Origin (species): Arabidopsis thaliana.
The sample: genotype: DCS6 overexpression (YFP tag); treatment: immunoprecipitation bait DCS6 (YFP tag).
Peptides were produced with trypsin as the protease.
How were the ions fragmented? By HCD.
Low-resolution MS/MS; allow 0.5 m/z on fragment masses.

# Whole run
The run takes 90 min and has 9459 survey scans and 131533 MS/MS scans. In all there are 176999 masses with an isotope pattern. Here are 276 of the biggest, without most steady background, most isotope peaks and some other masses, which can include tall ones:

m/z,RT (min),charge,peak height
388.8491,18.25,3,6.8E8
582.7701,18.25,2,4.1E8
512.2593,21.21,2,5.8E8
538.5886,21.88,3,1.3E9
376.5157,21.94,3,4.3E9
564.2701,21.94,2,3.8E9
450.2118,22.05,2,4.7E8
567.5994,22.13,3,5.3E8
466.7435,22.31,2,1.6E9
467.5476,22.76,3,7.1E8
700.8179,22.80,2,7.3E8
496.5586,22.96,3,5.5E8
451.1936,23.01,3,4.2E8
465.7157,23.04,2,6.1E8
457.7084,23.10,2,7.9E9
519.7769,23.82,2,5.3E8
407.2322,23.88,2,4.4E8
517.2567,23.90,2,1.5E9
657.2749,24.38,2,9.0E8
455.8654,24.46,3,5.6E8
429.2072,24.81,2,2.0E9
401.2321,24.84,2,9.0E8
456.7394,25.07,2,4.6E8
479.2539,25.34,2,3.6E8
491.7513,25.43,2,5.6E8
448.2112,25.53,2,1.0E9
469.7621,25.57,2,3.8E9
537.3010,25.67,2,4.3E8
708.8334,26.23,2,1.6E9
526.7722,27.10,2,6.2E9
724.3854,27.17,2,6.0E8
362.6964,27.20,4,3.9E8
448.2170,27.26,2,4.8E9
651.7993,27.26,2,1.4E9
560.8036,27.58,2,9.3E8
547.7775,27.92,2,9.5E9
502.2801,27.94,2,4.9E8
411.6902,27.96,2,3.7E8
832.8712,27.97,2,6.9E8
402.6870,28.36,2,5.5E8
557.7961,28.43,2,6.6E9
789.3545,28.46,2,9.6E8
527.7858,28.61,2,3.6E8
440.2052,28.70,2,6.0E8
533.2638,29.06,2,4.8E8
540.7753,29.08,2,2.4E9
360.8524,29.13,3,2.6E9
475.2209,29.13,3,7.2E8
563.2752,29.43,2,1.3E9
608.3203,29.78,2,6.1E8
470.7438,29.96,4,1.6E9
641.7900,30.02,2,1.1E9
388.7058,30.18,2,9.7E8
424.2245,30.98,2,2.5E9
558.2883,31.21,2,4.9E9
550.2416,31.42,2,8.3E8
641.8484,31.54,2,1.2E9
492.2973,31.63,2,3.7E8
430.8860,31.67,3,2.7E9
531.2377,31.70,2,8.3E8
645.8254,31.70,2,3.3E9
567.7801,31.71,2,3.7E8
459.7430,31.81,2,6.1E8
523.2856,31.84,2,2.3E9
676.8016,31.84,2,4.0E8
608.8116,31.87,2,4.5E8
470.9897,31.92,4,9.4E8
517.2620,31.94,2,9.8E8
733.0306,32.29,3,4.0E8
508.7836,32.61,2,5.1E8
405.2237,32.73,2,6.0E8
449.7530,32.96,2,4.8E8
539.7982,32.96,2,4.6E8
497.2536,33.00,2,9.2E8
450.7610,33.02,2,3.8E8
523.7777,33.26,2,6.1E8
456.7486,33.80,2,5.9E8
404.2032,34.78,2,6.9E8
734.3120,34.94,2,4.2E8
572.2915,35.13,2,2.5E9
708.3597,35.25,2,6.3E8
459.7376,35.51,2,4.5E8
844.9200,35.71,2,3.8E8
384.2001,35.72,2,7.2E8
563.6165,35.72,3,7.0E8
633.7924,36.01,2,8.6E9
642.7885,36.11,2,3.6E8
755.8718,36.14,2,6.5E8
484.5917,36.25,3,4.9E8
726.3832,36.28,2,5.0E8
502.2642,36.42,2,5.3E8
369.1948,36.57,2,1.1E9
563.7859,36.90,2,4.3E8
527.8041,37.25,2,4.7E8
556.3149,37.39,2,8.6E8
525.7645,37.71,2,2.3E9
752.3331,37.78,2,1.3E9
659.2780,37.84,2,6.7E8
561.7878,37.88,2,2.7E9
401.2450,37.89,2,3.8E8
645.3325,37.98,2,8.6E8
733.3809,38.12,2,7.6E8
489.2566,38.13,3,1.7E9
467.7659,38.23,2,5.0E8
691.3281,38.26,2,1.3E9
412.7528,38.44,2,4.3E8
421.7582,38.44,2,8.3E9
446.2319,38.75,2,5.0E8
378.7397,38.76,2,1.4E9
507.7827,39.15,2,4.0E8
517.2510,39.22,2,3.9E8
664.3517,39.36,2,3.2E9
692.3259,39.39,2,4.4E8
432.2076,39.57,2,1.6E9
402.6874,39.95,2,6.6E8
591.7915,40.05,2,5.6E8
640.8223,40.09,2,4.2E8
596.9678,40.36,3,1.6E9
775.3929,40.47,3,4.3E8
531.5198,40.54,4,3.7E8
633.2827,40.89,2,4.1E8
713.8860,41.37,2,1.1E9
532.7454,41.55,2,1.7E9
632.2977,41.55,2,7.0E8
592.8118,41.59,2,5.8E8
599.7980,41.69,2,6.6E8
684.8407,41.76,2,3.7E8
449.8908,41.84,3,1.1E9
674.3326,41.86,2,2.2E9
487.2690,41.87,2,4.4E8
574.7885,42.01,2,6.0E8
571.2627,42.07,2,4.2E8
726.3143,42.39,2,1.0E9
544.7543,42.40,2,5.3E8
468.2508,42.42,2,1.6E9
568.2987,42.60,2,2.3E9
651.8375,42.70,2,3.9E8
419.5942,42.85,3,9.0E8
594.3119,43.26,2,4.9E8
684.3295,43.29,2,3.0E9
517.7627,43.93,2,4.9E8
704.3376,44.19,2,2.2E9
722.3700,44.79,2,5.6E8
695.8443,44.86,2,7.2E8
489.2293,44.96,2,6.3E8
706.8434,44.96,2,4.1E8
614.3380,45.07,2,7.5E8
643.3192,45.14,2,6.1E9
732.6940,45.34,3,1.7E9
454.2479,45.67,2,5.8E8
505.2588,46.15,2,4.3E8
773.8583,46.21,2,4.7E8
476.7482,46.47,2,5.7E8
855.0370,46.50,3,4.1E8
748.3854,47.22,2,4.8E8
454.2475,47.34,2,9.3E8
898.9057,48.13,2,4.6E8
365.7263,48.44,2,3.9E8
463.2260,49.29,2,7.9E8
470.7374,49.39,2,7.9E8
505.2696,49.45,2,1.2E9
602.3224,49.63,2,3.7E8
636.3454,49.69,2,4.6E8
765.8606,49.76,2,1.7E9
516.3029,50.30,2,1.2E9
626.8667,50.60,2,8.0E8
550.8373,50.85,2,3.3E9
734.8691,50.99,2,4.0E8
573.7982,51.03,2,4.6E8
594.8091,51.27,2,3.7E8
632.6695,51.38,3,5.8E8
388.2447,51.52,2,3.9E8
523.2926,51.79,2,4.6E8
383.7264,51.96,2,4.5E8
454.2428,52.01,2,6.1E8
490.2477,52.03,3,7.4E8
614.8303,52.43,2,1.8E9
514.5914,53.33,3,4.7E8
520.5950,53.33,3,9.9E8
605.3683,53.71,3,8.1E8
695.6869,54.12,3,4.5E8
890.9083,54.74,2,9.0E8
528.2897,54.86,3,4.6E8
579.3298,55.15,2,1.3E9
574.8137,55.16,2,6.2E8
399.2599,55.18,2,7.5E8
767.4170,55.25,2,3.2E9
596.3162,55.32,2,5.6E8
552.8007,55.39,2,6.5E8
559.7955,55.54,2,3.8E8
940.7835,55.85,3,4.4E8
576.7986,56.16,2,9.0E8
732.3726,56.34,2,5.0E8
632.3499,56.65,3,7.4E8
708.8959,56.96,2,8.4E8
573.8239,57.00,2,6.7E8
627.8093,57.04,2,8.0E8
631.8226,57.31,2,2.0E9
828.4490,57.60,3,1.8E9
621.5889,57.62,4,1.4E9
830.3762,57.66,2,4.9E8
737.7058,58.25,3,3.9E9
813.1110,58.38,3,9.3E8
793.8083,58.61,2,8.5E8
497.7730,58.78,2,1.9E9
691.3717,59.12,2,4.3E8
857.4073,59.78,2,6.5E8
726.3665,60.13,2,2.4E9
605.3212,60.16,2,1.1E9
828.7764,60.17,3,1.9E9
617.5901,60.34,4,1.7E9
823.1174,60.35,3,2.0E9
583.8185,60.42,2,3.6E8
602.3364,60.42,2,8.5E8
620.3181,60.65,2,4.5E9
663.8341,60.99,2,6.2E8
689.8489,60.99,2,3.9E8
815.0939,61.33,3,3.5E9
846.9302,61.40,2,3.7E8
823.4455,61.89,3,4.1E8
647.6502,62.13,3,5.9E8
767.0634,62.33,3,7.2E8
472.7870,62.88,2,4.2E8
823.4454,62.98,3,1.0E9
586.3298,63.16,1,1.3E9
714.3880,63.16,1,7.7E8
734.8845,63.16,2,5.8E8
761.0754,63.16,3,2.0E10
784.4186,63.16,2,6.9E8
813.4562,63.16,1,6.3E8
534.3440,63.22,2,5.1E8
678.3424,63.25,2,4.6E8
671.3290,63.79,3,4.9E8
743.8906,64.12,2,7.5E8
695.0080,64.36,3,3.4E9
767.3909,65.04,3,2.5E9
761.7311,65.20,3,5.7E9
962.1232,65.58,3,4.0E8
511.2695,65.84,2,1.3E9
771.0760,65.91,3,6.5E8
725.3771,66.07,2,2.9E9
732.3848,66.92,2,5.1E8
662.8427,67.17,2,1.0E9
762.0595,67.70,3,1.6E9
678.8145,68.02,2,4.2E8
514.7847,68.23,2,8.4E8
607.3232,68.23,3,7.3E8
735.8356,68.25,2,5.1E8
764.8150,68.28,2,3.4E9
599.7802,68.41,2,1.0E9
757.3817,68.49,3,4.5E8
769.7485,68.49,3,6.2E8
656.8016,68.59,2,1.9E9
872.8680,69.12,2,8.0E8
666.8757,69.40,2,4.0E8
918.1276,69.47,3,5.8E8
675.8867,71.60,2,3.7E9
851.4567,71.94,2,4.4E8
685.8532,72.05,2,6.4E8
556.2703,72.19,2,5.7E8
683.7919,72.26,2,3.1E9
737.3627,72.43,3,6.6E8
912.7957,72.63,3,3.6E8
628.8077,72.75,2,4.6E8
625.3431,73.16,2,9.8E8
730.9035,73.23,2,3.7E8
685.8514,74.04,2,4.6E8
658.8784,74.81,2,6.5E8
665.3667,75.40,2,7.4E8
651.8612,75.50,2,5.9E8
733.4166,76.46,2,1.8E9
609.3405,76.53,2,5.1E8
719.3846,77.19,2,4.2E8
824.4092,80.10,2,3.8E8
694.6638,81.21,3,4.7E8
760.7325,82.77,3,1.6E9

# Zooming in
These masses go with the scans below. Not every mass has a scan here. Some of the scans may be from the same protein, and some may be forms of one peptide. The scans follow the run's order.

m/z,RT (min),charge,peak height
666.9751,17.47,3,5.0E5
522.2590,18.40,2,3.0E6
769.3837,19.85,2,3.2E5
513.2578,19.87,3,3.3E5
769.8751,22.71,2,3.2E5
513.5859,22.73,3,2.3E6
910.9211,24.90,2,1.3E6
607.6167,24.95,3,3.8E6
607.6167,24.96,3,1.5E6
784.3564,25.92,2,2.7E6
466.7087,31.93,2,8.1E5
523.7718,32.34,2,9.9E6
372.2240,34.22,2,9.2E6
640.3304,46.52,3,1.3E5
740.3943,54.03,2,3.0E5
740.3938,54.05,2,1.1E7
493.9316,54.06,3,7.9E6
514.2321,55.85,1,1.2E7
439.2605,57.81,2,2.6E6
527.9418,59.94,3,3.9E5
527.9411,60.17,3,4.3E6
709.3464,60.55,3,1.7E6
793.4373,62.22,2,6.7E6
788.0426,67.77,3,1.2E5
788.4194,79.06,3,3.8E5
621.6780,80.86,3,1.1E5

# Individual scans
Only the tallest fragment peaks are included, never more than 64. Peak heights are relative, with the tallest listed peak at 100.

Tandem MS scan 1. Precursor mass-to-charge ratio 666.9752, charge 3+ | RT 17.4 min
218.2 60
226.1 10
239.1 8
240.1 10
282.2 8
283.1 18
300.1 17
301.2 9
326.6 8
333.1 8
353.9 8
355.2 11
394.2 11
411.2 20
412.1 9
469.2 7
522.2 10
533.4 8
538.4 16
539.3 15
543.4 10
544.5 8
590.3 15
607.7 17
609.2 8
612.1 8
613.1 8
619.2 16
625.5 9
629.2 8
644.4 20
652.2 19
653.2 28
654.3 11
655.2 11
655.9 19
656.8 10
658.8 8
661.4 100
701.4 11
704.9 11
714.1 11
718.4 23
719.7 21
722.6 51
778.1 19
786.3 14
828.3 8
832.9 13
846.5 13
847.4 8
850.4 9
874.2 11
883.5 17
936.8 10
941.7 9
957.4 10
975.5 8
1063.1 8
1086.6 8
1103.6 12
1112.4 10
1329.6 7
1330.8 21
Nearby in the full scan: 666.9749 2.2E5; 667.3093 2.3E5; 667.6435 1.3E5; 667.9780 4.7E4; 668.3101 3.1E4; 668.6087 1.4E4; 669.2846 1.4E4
Interpretation: QGNQQNPEQEKQQEDAK [0.99]
From: Double-stranded DNA-binding family protein (PDCD5, F4I354)
Identified fragments:
218.2	y2
282.2	b3-H2O
283.1	b3-NH3
300.1	b3
333.1	y3
411.2	b4-NH3
590.3	y5
661.4	precursor-H2O+++
718.4	y6
722.6	y12++
786.3	y13++
846.5	y7
847.4	y7 13C
850.4	y14++
975.5	y8
1103.6	y9
1329.6	y11

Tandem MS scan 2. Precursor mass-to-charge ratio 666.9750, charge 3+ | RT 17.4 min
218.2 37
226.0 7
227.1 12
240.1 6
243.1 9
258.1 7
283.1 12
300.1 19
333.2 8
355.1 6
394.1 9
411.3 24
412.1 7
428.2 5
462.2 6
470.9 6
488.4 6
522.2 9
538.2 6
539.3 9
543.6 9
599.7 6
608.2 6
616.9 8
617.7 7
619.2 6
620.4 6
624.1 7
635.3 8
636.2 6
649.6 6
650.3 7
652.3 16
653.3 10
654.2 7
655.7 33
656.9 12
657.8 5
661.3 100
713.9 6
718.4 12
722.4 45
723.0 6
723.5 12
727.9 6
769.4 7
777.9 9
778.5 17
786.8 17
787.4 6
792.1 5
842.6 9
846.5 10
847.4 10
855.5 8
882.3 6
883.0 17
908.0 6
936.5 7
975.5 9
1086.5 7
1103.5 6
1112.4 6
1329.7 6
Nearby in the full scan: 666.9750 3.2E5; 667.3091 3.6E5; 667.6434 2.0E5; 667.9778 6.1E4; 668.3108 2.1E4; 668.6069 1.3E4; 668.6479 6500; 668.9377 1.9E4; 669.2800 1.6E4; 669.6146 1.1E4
Same precursor as scan 1 and at about the same time. The peaks in common include that scan's y2, y3, y6, y7, y8, y9, y11 and y12++.
Interpretation: QGNQQNPEQEKQQEDAK [0.99]
From: Double-stranded DNA-binding family protein (PDCD5, F4I354)
Identified fragments:
218.2	y2
283.1	b3-NH3
300.1	b3
333.2	y3
411.3	b4-NH3
412.1	b4-NH3 13C
428.2	b4
462.2	y4
488.4	y8++
538.2	b5-H2O
539.3	b5-NH3
616.9	y10++
652.3	b6-H2O
661.3	precursor-H2O+++
718.4	y6
722.4	y12++
769.4	b13++
786.8	y13++
846.5	y7
975.5	y8
1086.5	y9-NH3
1103.5	y9
1329.7	y11

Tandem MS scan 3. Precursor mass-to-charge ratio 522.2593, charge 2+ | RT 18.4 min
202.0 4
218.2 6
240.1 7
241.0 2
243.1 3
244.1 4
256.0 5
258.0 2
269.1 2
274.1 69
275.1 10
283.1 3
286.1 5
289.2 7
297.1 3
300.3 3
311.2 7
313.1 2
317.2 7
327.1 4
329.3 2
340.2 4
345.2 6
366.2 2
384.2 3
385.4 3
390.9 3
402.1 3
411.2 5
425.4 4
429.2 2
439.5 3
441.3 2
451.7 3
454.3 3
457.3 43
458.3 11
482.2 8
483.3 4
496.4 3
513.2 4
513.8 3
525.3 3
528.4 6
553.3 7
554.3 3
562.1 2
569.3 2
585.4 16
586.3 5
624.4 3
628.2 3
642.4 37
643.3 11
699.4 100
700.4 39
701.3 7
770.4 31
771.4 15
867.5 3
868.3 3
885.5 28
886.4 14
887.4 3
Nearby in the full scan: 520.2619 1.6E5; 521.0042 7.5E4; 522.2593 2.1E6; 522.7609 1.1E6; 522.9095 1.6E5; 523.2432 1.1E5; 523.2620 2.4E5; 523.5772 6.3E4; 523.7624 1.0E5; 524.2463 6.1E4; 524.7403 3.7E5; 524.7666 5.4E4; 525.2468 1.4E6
Interpretation: SADAGGGAPAAAK [0.99]
From: Large ribosomal subunit protein uL10y (RPP0B, Q42112)
Identified fragments:
218.2	y2
256.0	b3-H2O
274.1	b3
289.2	y3
317.2	a4
327.1	b4-H2O
345.2	b4
384.2	b5-H2O
402.1	b5
441.3	b6-H2O
457.3	y5
458.3	y5 13C
528.4	y6
569.3	b8-H2O
585.4	y7
586.3	y7 13C
642.4	y8
643.3	y8 13C
699.4	y9
700.4	y9 13C
770.4	y10
771.4	y10 13C
867.5	y11-H2O
885.5	y11
886.4	y11 13C

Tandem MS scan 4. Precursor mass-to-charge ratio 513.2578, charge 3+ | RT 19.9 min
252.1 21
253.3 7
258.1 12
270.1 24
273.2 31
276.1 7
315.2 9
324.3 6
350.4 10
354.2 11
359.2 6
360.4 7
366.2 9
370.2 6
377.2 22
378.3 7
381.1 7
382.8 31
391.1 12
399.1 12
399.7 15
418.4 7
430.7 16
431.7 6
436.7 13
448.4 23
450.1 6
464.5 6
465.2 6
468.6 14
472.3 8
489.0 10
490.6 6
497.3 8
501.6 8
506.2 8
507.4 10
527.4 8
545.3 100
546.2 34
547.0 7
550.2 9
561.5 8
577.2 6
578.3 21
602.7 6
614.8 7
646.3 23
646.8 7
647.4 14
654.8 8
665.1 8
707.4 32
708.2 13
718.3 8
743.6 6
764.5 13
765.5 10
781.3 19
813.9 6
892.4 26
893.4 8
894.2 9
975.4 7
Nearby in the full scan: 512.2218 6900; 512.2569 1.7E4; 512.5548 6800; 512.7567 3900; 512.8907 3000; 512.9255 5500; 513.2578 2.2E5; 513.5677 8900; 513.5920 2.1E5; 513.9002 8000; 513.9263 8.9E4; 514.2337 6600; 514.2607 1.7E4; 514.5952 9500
Interpretation: VIHNGGEGQTPATEK [0.99]
From: Dentin sialophosphoprotein-like protein (T5N23_120, Q9M1S4)
Identified fragments:
258.1	y2-H2O
273.2	y5++
276.1	y2
350.4	b3
354.2	b7++
359.2	y3-H2O
377.2	y3
378.3	y3 13C
382.8	b8++
448.4	y4
497.3	b10++
507.4	precursor-H2O+++
527.4	y5-H2O
545.3	y5
546.2	y5 13C
578.3	b6
646.3	y6
707.4	b7
708.2	b7 13C
764.5	b8
892.4	b9
893.4	b9 13C

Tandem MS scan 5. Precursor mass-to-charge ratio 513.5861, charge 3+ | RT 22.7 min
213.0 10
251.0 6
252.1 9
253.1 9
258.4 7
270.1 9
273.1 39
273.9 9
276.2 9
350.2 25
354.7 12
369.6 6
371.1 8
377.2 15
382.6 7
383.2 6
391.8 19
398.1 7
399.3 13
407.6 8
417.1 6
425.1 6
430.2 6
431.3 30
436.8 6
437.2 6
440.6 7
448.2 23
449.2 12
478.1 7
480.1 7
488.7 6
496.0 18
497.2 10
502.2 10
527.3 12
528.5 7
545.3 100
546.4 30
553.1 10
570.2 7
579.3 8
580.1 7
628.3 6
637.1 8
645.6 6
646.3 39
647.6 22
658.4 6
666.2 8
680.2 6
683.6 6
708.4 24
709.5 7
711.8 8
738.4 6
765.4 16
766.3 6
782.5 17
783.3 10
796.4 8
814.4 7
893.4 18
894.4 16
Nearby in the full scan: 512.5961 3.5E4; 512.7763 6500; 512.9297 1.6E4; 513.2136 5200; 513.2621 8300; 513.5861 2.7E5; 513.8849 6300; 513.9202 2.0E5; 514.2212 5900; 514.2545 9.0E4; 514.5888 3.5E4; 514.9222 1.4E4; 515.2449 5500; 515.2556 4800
Compared with scan 4, this peptide measures about 0.98 Da heavier. The peaks in common include that scan's b3, b8++, y2, y3, y4, y5, y5++ and y6.
Interpretation: VIHN(deam)GGEGQTPATEK [0.90]
From: Dentin sialophosphoprotein-like protein (T5N23_120, Q9M1S4)
Identified fragments:
213.0	b2
273.1	y5++
276.2	y2
350.2	b3
354.7	b7++
377.2	y3
383.2	b8++
448.2	y4
527.3	y5-H2O
545.3	y5
579.3	b6
628.3	y6-H2O
646.3	y6
708.4	b7
709.5	b7 13C
765.4	b8
766.3	b8 13C
814.4	y8-NH3
893.4	b9

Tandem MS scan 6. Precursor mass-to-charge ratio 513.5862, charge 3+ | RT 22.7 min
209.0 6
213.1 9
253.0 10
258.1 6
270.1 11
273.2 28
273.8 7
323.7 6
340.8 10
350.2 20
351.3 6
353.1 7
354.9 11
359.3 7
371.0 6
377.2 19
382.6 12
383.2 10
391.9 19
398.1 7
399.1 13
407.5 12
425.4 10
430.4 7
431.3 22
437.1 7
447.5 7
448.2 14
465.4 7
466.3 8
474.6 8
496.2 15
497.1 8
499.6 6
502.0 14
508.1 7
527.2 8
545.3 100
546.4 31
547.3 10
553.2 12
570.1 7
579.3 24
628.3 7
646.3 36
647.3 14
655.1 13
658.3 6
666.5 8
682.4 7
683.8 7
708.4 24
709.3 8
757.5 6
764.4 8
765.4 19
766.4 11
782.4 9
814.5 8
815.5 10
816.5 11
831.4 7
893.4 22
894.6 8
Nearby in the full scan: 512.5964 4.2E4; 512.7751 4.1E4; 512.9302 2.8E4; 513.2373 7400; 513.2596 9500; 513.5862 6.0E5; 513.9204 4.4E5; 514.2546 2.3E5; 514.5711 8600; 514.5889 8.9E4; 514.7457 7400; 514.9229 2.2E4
Same precursor as scan 5 and at about the same time. Shared peaks include scan 5's b7++, b8, b8++, b9, y3, y5, y5++ and y6.
Interpretation: VIHN(deam)GGEGQTPATEK [0.95]
From: Dentin sialophosphoprotein-like protein (T5N23_120, Q9M1S4)
Identified fragments:
213.1	b2
258.1	y2-H2O
273.2	y5++
323.7	y6++
350.2	b3
351.3	b3 13C
354.9	b7++
359.3	y3-H2O
377.2	y3
383.2	b8++
447.5	b9++
448.2	y4 or b4-NH3
465.4	b4
545.3	y5
579.3	b6
628.3	y6-H2O
646.3	y6
647.3	y6 13C
708.4	b7
709.3	b7 13C
765.4	b8
766.4	b8 13C
831.4	y8
893.4	b9

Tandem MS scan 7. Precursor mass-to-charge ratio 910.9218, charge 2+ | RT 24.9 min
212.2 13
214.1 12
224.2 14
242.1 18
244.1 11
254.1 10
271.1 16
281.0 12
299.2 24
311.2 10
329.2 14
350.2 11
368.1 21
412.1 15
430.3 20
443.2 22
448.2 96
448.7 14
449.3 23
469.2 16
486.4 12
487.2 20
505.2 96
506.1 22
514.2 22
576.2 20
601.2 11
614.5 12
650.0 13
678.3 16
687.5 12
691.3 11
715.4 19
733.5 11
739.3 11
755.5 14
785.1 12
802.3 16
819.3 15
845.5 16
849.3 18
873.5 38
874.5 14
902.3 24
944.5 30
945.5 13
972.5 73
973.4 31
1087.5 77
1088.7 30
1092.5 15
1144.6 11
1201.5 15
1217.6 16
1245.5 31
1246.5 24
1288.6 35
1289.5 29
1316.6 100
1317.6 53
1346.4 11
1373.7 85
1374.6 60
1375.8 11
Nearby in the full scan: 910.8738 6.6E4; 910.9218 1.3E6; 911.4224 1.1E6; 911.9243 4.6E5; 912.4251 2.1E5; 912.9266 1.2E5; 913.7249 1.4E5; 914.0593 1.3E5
Interpretation: ETLVDEDANTDLGVSDK [0.95]
From: Dentin sialophosphoprotein-like protein (T5N23_120, Q9M1S4)
Identified fragments:
244.1	y2-H2O
430.3	y4-H2O
443.2	b4
448.2	y4
487.2	y5-H2O
505.2	y5
506.1	y5 13C
601.2	y6-NH3
687.5	b6
715.4	y7-H2O
733.5	y7
739.3	y14++
802.3	b7
873.5	b8
874.5	b8 13C
1316.6	b12
1317.6	b12 13C
1373.7	b13
1374.6	b13 13C

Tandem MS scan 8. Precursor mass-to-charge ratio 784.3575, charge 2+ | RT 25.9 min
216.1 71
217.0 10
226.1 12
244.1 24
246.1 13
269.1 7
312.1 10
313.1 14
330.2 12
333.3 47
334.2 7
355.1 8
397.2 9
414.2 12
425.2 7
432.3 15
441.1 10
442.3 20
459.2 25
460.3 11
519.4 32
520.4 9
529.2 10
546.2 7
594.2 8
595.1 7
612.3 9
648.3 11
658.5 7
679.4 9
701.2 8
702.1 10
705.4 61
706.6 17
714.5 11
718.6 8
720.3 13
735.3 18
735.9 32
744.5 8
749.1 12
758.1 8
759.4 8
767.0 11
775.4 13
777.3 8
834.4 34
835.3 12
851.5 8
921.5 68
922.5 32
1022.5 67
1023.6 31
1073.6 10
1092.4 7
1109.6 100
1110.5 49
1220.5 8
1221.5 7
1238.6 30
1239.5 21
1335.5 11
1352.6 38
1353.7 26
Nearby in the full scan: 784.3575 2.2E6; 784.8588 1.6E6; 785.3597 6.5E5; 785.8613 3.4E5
Interpretation: NTNESTSEGESVSVK [0.99]
From: Ribosome biogenesis protein WDR12 homolog (WDR12, Q9LF27)
Identified fragments:
216.1	b2
246.1	y2
312.1	b3-H2O
313.1	b3-NH3
330.2	b3
333.3	y3
432.3	y4
441.1	b4-H2O
459.2	b4
460.3	b4 13C
519.4	y5
520.4	y5 13C
529.2	b5-NH3
546.2	b5
648.3	y6
705.4	y7
706.6	y7 13C
718.6	y14-H2O++
775.4	precursor-H2O++
834.4	y8
835.3	y8 13C
921.5	y9
922.5	y9 13C
1022.5	y10
1023.6	y10 13C
1092.4	y11-NH3
1109.6	y11
1110.5	y11 13C
1220.5	y12-H2O
1238.6	y12
1239.5	y12 13C
1335.5	y13-NH3
1352.6	y13
1353.7	y13 13C

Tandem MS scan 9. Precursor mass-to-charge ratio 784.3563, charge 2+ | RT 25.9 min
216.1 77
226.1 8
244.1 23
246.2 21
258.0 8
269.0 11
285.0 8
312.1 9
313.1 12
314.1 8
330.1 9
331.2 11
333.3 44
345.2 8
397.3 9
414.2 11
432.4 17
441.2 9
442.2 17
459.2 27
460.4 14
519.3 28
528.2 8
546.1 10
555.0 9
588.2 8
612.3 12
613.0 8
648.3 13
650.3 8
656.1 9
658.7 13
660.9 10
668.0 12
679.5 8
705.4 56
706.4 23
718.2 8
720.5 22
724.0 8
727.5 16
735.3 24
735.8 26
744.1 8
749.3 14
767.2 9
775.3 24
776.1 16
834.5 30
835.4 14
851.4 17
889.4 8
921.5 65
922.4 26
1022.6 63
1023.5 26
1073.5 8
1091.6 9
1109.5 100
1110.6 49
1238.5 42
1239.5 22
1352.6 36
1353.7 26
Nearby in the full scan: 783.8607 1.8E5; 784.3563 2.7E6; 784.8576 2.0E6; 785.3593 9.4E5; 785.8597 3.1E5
The same precursor as scan 8 and at about the same time. The peaks in common include scan 8's y6, y7, y8, y9, y10, y11, y12 and y13.
Interpretation: NTNESTSEGESVSVK [0.99]
From: Ribosome biogenesis protein WDR12 homolog (WDR12, Q9LF27)
Identified fragments:
216.1	b2
246.2	y2
312.1	b3-H2O
313.1	b3-NH3
330.1	b3
333.3	y3
432.4	y4
441.2	b4-H2O
442.2	b4-NH3
459.2	b4
519.3	y5
528.2	b5-H2O
546.1	b5
648.3	y6
705.4	y7
706.4	y7 13C
727.5	y14++
775.3	precursor-H2O++
834.5	y8
835.4	y8 13C
921.5	y9
922.4	y9 13C
1022.6	y10
1023.5	y10 13C
1109.5	y11
1110.6	y11 13C
1238.5	y12
1239.5	y12 13C
1352.6	y13
1353.7	y13 13C

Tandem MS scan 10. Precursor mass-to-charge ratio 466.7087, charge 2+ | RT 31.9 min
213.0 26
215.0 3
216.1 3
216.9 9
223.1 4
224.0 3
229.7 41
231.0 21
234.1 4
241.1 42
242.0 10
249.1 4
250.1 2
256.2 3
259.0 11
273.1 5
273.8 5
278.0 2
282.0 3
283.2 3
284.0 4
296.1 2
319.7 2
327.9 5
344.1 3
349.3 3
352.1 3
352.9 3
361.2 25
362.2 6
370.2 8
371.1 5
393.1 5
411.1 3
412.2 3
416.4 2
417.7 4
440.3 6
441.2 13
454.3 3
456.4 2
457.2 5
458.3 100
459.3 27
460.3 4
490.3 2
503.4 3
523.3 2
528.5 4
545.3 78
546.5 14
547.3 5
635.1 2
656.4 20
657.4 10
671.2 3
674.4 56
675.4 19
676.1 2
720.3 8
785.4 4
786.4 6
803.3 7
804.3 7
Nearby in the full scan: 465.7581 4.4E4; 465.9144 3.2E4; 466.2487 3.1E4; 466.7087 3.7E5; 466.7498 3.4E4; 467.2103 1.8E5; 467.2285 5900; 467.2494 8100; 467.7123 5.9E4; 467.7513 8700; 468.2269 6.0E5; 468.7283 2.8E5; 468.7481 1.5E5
Interpretation: EEESPWR [0.99]
From: hypothetical protein (At3g07640, A0A384LJJ6)
Identified fragments:
231.0	a2
241.1	b2-H2O
259.0	b2
361.2	y2
362.2	y2 13C
370.2	b3-H2O
440.3	y3-H2O
441.2	y3-NH3
457.2	b4-H2O
545.3	y4
546.5	y4 13C
656.4	y5-H2O
657.4	y5-H2O 13C
674.4	y5
675.4	y5 13C
785.4	y6-H2O
786.4	y6-NH3

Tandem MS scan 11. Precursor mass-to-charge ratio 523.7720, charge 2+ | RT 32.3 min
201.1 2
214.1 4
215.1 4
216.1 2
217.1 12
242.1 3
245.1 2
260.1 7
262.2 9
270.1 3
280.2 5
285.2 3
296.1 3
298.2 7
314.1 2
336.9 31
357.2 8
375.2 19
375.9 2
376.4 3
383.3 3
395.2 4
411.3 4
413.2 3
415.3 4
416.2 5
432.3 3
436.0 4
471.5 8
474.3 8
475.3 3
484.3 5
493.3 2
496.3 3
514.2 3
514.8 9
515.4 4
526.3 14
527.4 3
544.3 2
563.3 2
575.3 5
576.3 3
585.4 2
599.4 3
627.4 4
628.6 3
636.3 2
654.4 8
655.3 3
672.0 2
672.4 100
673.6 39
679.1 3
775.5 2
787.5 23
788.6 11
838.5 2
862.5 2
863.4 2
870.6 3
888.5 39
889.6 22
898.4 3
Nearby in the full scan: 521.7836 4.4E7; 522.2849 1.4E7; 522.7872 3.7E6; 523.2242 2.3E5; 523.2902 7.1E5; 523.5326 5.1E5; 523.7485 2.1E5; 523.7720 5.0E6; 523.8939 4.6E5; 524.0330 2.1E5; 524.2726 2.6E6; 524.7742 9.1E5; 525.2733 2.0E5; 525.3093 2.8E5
Interpretation: SATDPTVLDK [0.99]
From: Protein THYLAKOID FORMATION 1, chloroplastic (THF1, Q9SKT0)
Identified fragments:
242.1	b3-H2O
245.1	y2-NH3
260.1	b3
262.2	y2
336.9	y6++
375.2	b4 or y3
471.5	y9-H2O++
474.3	y4
475.3	y4 13C
514.8	precursor-H2O++
575.3	y5
654.4	b7-H2O or y6-H2O
672.4	y6
673.6	y6 13C
787.5	y7
788.6	y7 13C
870.6	y8-H2O
888.5	y8
889.6	y8 13C

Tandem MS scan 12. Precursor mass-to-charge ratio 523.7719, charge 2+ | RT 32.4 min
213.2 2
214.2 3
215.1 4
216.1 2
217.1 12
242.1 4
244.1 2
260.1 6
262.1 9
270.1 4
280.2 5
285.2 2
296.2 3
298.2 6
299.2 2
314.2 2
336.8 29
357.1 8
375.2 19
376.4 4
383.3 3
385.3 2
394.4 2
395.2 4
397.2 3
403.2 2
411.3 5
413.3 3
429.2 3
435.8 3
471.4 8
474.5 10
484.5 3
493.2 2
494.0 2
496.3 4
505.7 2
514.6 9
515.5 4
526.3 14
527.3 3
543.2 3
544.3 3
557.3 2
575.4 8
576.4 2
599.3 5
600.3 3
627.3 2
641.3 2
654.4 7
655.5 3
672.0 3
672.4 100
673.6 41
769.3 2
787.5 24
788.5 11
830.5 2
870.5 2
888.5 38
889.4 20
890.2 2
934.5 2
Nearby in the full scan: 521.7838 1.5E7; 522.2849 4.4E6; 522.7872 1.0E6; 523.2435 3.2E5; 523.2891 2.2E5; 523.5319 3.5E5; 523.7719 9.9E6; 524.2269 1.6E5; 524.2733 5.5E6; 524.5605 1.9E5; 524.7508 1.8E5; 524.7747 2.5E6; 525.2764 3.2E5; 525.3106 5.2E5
Same precursor as scan 11 and at about the same time. Shared peaks include scan 11's b3, y2, y4, y5, y6, y6++, y7 and y8.
Interpretation: SATDPTVLDK [0.99]
From: Protein THYLAKOID FORMATION 1, chloroplastic (THF1, Q9SKT0)
Identified fragments:
242.1	b3-H2O
244.1	y2-H2O
260.1	b3
262.1	y2
336.8	y6++
375.2	b4 or y3
471.4	y9-H2O++
474.5	y4
514.6	precursor-H2O++
557.3	y5-H2O
575.4	y5
576.4	y5 13C
672.4	y6
673.6	y6 13C
787.5	y7
788.5	y7 13C
870.5	y8-H2O
888.5	y8
889.4	y8 13C

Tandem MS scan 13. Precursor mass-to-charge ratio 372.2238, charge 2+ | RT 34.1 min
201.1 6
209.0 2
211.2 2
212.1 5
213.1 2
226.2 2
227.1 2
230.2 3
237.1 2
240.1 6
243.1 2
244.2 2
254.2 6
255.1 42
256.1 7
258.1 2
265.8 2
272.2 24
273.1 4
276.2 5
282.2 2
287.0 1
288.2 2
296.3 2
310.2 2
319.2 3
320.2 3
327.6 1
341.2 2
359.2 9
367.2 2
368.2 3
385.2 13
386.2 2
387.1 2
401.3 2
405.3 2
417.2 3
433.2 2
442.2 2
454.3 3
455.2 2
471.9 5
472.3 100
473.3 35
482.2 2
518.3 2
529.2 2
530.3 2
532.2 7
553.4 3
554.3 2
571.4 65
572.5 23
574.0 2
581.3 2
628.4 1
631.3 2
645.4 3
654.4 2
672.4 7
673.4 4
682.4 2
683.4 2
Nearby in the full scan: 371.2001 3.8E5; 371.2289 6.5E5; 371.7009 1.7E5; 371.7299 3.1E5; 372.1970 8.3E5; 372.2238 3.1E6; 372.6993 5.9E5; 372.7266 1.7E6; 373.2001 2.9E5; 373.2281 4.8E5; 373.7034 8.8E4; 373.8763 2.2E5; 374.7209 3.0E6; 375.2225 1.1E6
Interpretation: GTLLSPR [0.35]; or SLLASPR [0.05]; or anything else [0.60]
Different peptides fit this precursor.
From: RNase H type-1 domain-containing protein (C24_LOCUS9593, A0A5S9X3G3), if the peptide is right
Identified fragments (first sequence):
272.2	y2 or b3
341.2	y3-H2O
359.2	y3
367.2	b4-H2O
385.2	b4
386.2	b4 13C
472.3	y4
473.3	y4 13C

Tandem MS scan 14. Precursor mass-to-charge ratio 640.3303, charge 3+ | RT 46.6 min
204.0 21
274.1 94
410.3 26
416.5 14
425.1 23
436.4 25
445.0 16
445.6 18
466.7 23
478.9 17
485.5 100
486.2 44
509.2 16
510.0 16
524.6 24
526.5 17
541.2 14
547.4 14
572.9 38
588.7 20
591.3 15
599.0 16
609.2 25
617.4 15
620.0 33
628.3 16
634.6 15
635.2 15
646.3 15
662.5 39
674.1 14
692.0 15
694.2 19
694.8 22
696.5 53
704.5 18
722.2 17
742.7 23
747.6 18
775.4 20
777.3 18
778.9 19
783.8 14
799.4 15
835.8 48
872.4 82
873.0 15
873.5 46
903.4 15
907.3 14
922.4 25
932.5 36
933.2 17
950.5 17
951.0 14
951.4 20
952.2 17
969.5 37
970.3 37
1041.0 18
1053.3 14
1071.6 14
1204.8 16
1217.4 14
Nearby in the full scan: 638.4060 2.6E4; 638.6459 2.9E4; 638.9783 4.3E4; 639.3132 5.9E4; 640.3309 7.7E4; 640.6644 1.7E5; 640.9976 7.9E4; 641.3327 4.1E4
Interpretation: LHEREPSTPPLSWDVR [0.99]
From: Probably inactive leucine-rich repeat receptor-like protein kinase At3g28040 (At3g28040, Q9LRT1)
Identified fragments:
274.1	y2
425.1	b7++
485.5	y8++
524.6	b9++
572.9	b10++
634.6	precursor-H2O+++
662.5	y5
775.4	y6
872.4	y7
873.0	b15++
903.4	y15++
950.5	b8
969.5	y8

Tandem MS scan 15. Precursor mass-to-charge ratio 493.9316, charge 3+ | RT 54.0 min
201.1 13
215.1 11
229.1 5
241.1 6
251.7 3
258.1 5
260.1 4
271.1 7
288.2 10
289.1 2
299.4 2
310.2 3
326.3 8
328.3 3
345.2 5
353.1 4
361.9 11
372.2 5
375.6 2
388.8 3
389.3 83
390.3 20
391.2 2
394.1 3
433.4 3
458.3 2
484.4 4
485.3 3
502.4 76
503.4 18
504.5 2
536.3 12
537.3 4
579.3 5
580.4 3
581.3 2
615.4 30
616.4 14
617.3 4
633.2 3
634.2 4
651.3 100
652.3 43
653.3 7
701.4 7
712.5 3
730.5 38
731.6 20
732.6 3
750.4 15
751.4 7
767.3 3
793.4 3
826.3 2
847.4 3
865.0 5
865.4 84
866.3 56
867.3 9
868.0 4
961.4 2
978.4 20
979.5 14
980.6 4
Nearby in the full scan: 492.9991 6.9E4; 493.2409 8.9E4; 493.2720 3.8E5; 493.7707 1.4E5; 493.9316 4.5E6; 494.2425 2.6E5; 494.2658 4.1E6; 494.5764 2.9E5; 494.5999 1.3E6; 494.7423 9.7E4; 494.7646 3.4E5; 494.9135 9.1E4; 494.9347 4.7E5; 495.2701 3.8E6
Interpretation: TRYDDVDLITIR [0.99]
From: adenosine kinase (AT9943_LOCUS18202, A0A7G2F5E9) (or a close relative)
Identified fragments:
241.1	b2-NH3
258.1	b2
288.2	y2
372.2	y3-NH3
389.3	y3
390.3	y3 13C
433.4	b7++
484.4	y4-H2O
502.4	y4
503.4	y4 13C
536.3	b4
615.4	y5
616.4	y5 13C
651.3	b5
652.3	b5 13C
712.5	y6-H2O
730.5	y6
731.6	y6 13C
750.4	b6
751.4	b6 13C
847.4	b7-H2O
865.4	b7
866.3	b7 13C
978.4	b8
979.5	b8 13C

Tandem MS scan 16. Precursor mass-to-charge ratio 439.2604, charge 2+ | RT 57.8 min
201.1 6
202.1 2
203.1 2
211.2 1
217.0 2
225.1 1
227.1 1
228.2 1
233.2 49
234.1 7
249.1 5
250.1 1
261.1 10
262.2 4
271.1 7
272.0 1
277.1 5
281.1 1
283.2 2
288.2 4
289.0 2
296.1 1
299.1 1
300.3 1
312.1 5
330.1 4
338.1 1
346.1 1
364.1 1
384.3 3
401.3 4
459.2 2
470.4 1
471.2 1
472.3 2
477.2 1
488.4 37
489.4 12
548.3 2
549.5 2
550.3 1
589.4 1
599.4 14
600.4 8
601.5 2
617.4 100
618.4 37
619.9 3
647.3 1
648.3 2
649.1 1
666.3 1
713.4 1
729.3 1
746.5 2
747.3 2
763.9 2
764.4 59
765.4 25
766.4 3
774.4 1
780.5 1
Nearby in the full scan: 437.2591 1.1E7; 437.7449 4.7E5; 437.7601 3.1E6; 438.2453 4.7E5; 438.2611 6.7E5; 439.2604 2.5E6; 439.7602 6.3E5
Interpretation: LFESLIR [0.80]; or IFESILR [0.10]
Leucine and isoleucine cannot be told apart here.
From: Probably inactive leucine-rich repeat receptor-like protein kinase At3g28040 (At3g28040, Q9LRT1) (or a close relative)
Identified fragments (first sequence):
233.2	a2
261.1	b2
271.1	y2-NH3
288.2	y2
384.3	y3-NH3
401.3	y3
488.4	y4
489.4	y4 13C
599.4	y5-H2O
617.4	y5
618.4	y5 13C
746.5	y6-H2O
764.4	y6
765.4	y6 13C

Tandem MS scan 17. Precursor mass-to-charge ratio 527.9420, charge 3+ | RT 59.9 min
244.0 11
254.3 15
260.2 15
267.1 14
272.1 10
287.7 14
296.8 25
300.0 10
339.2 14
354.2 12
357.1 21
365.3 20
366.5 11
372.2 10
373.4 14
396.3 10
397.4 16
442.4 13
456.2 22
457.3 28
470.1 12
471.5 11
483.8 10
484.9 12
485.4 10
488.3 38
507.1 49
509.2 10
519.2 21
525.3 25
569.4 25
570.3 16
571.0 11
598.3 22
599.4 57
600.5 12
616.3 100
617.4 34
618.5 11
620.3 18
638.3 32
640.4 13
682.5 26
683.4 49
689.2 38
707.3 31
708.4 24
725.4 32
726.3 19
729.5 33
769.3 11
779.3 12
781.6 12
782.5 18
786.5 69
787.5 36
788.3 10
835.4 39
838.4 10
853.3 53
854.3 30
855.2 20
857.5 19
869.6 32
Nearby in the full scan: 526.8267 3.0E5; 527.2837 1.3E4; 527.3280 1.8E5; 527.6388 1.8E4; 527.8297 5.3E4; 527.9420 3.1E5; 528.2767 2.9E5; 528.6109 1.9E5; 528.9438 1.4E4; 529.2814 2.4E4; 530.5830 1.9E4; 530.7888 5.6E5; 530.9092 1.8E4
Interpretation: EEHELSAGIQDLLK [0.99]
From: RNA polymerase sigma factor sigB (SIGB, O22056)
Identified fragments:
260.2	y2
373.4	y3
483.8	b9++
488.3	y4
598.3	y5-H2O
616.3	y5
617.4	y5 13C
620.3	b5-H2O
638.3	b5
707.3	b6-H2O
725.4	b6
726.3	b6 13C
729.5	y6
786.5	y7
787.5	y7 13C
853.3	b8
854.3	b8 13C
857.5	y8

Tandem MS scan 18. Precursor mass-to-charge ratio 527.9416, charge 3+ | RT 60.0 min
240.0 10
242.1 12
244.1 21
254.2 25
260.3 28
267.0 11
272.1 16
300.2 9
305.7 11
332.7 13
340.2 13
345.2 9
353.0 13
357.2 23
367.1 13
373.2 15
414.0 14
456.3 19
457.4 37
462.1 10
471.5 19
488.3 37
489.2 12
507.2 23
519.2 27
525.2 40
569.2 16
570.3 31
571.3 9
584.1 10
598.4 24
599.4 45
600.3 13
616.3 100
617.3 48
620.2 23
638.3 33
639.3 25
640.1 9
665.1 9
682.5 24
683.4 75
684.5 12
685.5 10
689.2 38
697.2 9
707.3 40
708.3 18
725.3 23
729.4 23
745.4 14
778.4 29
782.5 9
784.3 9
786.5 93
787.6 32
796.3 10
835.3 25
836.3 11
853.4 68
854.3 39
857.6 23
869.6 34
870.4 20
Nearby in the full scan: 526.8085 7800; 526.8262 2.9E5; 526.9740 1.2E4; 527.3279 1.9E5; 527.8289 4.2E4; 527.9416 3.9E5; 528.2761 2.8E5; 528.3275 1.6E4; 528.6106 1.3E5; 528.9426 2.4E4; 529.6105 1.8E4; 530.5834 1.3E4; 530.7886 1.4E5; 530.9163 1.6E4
The same precursor as scan 17 and at about the same time. Shared peaks include that scan's b8, y2, y3, y4, y5, y6, y7 and y8.
Interpretation: EEHELSAGIQDLLK [0.99]
From: RNA polymerase sigma factor sigB (SIGB, O22056)
Identified fragments:
260.3	y2
373.2	y3
488.3	y4
489.2	y4 13C
507.2	b4-H2O
525.2	b4
598.4	y5-H2O
616.3	y5
617.3	y5 13C
638.3	b5
707.3	b6-H2O
708.3	b6-H2O 13C
725.3	b6
729.4	y6
778.4	b7-H2O
786.5	y7
787.6	y7 13C
796.3	b7
835.3	b8-H2O
836.3	b8-H2O 13C
853.4	b8
854.3	b8 13C
857.6	y8

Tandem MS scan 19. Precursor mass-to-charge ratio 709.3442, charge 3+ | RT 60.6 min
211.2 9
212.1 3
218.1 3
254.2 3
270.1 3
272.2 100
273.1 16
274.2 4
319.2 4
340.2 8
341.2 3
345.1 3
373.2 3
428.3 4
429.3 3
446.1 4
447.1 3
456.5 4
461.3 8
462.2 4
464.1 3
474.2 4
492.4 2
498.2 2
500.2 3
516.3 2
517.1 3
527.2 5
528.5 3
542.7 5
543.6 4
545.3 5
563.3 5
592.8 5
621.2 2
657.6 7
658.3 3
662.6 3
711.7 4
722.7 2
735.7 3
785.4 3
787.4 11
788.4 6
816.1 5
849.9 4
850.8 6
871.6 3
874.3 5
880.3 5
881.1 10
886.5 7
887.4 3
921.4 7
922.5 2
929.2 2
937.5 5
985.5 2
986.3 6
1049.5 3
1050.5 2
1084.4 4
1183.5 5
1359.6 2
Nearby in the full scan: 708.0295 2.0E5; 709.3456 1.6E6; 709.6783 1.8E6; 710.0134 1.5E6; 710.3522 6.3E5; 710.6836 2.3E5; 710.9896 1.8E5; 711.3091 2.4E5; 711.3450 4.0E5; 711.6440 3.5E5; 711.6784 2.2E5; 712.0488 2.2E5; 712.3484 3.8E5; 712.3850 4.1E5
Interpretation: GVPIEWEEHYVGTEIDPR [0.99]
From: adenosine kinase (AT9943_LOCUS18202, A0A7G2F5E9)
Identified fragments:
272.2	y2
500.2	y4
787.4	y7
788.4	y7 13C
816.1	y13++
886.5	y8
887.4	y8 13C
985.5	y16++
1049.5	y9
1050.5	y9 13C

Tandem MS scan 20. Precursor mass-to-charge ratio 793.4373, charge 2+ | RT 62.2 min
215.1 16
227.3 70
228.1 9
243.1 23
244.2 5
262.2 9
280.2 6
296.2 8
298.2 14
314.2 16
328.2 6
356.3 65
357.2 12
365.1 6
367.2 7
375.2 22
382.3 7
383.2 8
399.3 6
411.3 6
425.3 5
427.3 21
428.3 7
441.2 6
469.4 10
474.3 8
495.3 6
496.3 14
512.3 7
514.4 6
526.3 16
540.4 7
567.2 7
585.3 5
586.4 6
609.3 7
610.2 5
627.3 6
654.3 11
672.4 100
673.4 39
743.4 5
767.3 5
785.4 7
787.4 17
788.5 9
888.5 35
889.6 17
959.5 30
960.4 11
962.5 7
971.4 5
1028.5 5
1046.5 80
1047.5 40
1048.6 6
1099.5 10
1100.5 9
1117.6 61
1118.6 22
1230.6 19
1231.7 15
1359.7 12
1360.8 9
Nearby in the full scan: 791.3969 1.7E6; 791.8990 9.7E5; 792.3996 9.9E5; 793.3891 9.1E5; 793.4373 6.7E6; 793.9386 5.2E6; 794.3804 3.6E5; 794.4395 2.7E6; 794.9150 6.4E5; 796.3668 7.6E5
Against scan 11, this peptide measures about 539.33 Da heavier. Shared peaks include scan 11's y2, y4, y6, y7 and y8.
Interpretation: LLELASATDPTVLDK [0.99]
From: Protein THYLAKOID FORMATION 1, chloroplastic (THF1, Q9SKT0)
Identified fragments:
227.3	b2
262.2	y2
328.2	a3
356.3	b3
375.2	y3
441.2	a4
469.4	b4
474.3	y4
512.3	a5
540.4	b5
609.3	b6-H2O
627.3	b6
654.3	y6-H2O
672.4	y6
673.4	y6 13C
787.4	y7
788.5	y7 13C
888.5	y8
889.6	y8 13C
959.5	y9
960.4	y9 13C
1028.5	y10-H2O
1046.5	y10
1047.5	y10 13C
1099.5	y11-H2O
1117.6	y11
1118.6	y11 13C
1230.6	y12
1231.7	y12 13C
1359.7	y13
1360.8	y13 13C

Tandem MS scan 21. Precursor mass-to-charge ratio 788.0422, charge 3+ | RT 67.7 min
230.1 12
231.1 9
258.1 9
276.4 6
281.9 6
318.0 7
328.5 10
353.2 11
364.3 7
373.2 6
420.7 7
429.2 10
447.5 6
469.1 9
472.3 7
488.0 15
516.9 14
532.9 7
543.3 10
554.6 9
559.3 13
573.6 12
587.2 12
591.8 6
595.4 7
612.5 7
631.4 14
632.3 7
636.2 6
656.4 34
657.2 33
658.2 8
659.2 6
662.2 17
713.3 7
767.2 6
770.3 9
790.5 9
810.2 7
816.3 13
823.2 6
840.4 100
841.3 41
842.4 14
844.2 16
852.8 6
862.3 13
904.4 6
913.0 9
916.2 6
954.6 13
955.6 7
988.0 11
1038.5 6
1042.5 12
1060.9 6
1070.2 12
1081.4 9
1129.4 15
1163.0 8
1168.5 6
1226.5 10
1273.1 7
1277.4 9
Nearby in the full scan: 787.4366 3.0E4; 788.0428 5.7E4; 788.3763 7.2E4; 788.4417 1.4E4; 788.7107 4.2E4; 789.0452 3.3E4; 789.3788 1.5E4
Interpretation: NDSDGFAATISDTLNPSPSSPLR [0.90]
From: hypothetical protein (At3g07640, A0A384LJJ6)
Identified fragments:
230.1	b2
420.7	y8++
472.3	y4
559.3	y5
636.2	b6
656.4	y6
840.4	y8
841.3	y8 13C
862.3	b9-NH3
954.6	y9
955.6	y9 13C

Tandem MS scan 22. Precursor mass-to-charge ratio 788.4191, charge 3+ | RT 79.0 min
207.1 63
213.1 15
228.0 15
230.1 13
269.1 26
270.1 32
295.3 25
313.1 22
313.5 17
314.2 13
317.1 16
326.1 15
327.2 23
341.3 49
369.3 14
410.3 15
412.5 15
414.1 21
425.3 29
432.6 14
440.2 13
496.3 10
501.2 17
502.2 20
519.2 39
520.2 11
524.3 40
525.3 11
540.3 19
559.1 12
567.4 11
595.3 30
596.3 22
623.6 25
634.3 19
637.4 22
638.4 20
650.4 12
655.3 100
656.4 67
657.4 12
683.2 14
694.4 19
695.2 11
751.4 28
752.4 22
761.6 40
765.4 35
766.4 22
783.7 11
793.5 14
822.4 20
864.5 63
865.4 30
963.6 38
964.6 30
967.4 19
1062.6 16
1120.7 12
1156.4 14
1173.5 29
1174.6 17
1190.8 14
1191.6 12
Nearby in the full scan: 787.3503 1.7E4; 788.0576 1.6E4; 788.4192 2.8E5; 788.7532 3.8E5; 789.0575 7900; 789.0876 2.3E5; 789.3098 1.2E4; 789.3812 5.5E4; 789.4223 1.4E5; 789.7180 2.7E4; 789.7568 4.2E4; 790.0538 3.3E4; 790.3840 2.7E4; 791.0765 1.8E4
Interpretation: VGLVAPIDVVVQPGNTGLDPSQTS [0.99]
From: Large ribosomal subunit protein uL10y (RPP0B, Q42112) (or a close relative)
Identified fragments:
207.1	y2
270.1	b3
317.1	y3-H2O
341.3	a4
369.3	b4
440.2	b5
502.2	y5-NH3
519.2	y5
520.2	y5 13C
634.3	y6
650.4	b7
765.4	b8
766.4	b8 13C
864.5	b9
963.6	b10
964.6	b10 13C
1062.6	b11
1120.7	b23-H2O++
1156.4	y12-NH3
1173.5	y12
1174.6	y12 13C
1190.8	b12

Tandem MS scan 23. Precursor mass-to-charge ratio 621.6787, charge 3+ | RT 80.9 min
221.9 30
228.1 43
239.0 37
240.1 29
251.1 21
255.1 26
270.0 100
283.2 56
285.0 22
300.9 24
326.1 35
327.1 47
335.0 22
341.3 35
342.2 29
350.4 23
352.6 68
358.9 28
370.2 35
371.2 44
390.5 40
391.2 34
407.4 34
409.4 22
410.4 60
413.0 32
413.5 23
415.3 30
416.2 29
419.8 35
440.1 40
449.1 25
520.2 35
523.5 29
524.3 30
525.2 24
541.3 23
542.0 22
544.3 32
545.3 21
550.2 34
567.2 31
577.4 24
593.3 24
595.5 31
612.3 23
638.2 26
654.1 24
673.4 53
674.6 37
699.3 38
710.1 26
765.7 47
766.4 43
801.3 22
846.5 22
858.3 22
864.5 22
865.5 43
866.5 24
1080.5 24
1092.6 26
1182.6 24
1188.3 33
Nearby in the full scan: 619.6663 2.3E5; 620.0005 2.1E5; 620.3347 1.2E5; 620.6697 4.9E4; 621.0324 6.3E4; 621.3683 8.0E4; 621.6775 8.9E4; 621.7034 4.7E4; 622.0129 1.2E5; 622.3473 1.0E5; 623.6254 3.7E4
Compared with scan 22, this peptide measures about 500.22 Da lighter. Shared peaks include that scan's b3, b5 and b9. Moved by the same mass: that scan's y12 to 673.4 (y7 here).
Interpretation: VGLVAPIDVVVQPGNTGLD [0.60]; or anything else [0.40]
From: Large ribosomal subunit protein uL10y (RPP0B, Q42112) (or a close relative), if the peptide is right
Identified fragments:
270.0	b3
440.1	b5
673.4	y7
801.3	y8
846.5	b9-H2O
864.5	b9
865.5	b18++

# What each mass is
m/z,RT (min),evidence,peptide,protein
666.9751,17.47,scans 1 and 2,QGNQQNPEQEKQQEDAK,PDCD5
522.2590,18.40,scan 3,SADAGGGAPAAAK,RPP0B
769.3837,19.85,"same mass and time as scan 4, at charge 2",VIHNGGEGQTPATEK,Dentin sialophosphoprotein-like protein (Q9M1S4)
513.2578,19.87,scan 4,VIHNGGEGQTPATEK,Dentin sialophosphoprotein-like protein (Q9M1S4)
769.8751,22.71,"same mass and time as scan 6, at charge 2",VIHN(deam)GGEGQTPATEK,Dentin sialophosphoprotein-like protein (Q9M1S4)
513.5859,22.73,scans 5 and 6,VIHN(deam)GGEGQTPATEK,Dentin sialophosphoprotein-like protein (Q9M1S4)
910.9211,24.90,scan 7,ETLVDEDANTDLGVSDK,Dentin sialophosphoprotein-like protein (Q9M1S4)
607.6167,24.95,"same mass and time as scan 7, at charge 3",ETLVDEDANTDLGVSDK,Dentin sialophosphoprotein-like protein (Q9M1S4)
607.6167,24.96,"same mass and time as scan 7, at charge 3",ETLVDEDANTDLGVSDK,Dentin sialophosphoprotein-like protein (Q9M1S4)
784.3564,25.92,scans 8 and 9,NTNESTSEGESVSVK,WDR12
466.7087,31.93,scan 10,EEESPWR,hypothetical protein (A0A384LJJ6)
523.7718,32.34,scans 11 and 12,SATDPTVLDK,THF1
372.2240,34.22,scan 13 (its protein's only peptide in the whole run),GTLLSPR (only a guess),"RNase H type-1 domain-containing protein (A0A5S9X3G3), if the peptide is right (rests on one peptide)"
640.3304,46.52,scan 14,LHEREPSTPPLSWDVR,At3g28040
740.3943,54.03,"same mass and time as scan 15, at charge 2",TRYDDVDLITIR,adenosine kinase (A0A7G2F5E9) (or a close relative)
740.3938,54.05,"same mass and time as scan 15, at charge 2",TRYDDVDLITIR,adenosine kinase (A0A7G2F5E9) (or a close relative)
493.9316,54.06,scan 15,TRYDDVDLITIR,adenosine kinase (A0A7G2F5E9) (or a close relative)
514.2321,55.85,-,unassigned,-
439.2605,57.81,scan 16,LFESLIR (I or L uncertain),At3g28040 (or a close relative)
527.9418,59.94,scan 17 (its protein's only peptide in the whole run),EEHELSAGIQDLLK,SIGB (rests on one peptide)
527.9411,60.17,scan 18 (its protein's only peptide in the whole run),EEHELSAGIQDLLK,SIGB (rests on one peptide)
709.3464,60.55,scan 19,GVPIEWEEHYVGTEIDPR,adenosine kinase (A0A7G2F5E9)
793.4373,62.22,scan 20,LLELASATDPTVLDK,THF1
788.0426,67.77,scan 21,NDSDGFAATISDTLNPSPSSPLR,hypothetical protein (A0A384LJJ6)
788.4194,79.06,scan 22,VGLVAPIDVVVQPGNTGLDPSQTS,RPP0B (or a close relative)
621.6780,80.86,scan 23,VGLVAPIDVVVQPGNTGLD (uncertain),"RPP0B (or a close relative), if the peptide is right"

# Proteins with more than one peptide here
- Scans 3 and 22: 2 peptides of Large ribosomal subunit protein uL10y (RPP0B, Q42112). These scans cover residues 115-138 and 286-298 of its 320 residues. 1 of the peptides could also come from a close relative. Scan 23 may belong here too.
- Scans 4, 5, 6 and 7: 2 peptides of Dentin sialophosphoprotein-like protein (T5N23_120, Q9M1S4). These scans cover residues 32-48 and 628-642 of its 792 residues.
- Scans 10 and 21: 2 peptides of hypothetical protein (At3g07640, A0A384LJJ6). These scans cover residues 12-34 and 231-237 of its 241 residues.
- Scans 11, 12 and 20: 2 peptides of Protein THYLAKOID FORMATION 1, chloroplastic (THF1, Q9SKT0). These scans cover residues 210-224 of its 300 residues.
- Scans 14 and 16: 2 peptides of Probably inactive leucine-rich repeat receptor-like protein kinase At3g28040 (At3g28040, Q9LRT1). These scans cover residues 413-419 and 813-828 of its 1016 residues. 1 of the peptides could also come from a close relative.
- Scans 15 and 19: 2 peptides of adenosine kinase (AT9943_LOCUS18202, A0A7G2F5E9). These scans cover residues 70-87 and 147-158 of its 700 residues. 1 of the peptides could also come from a close relative.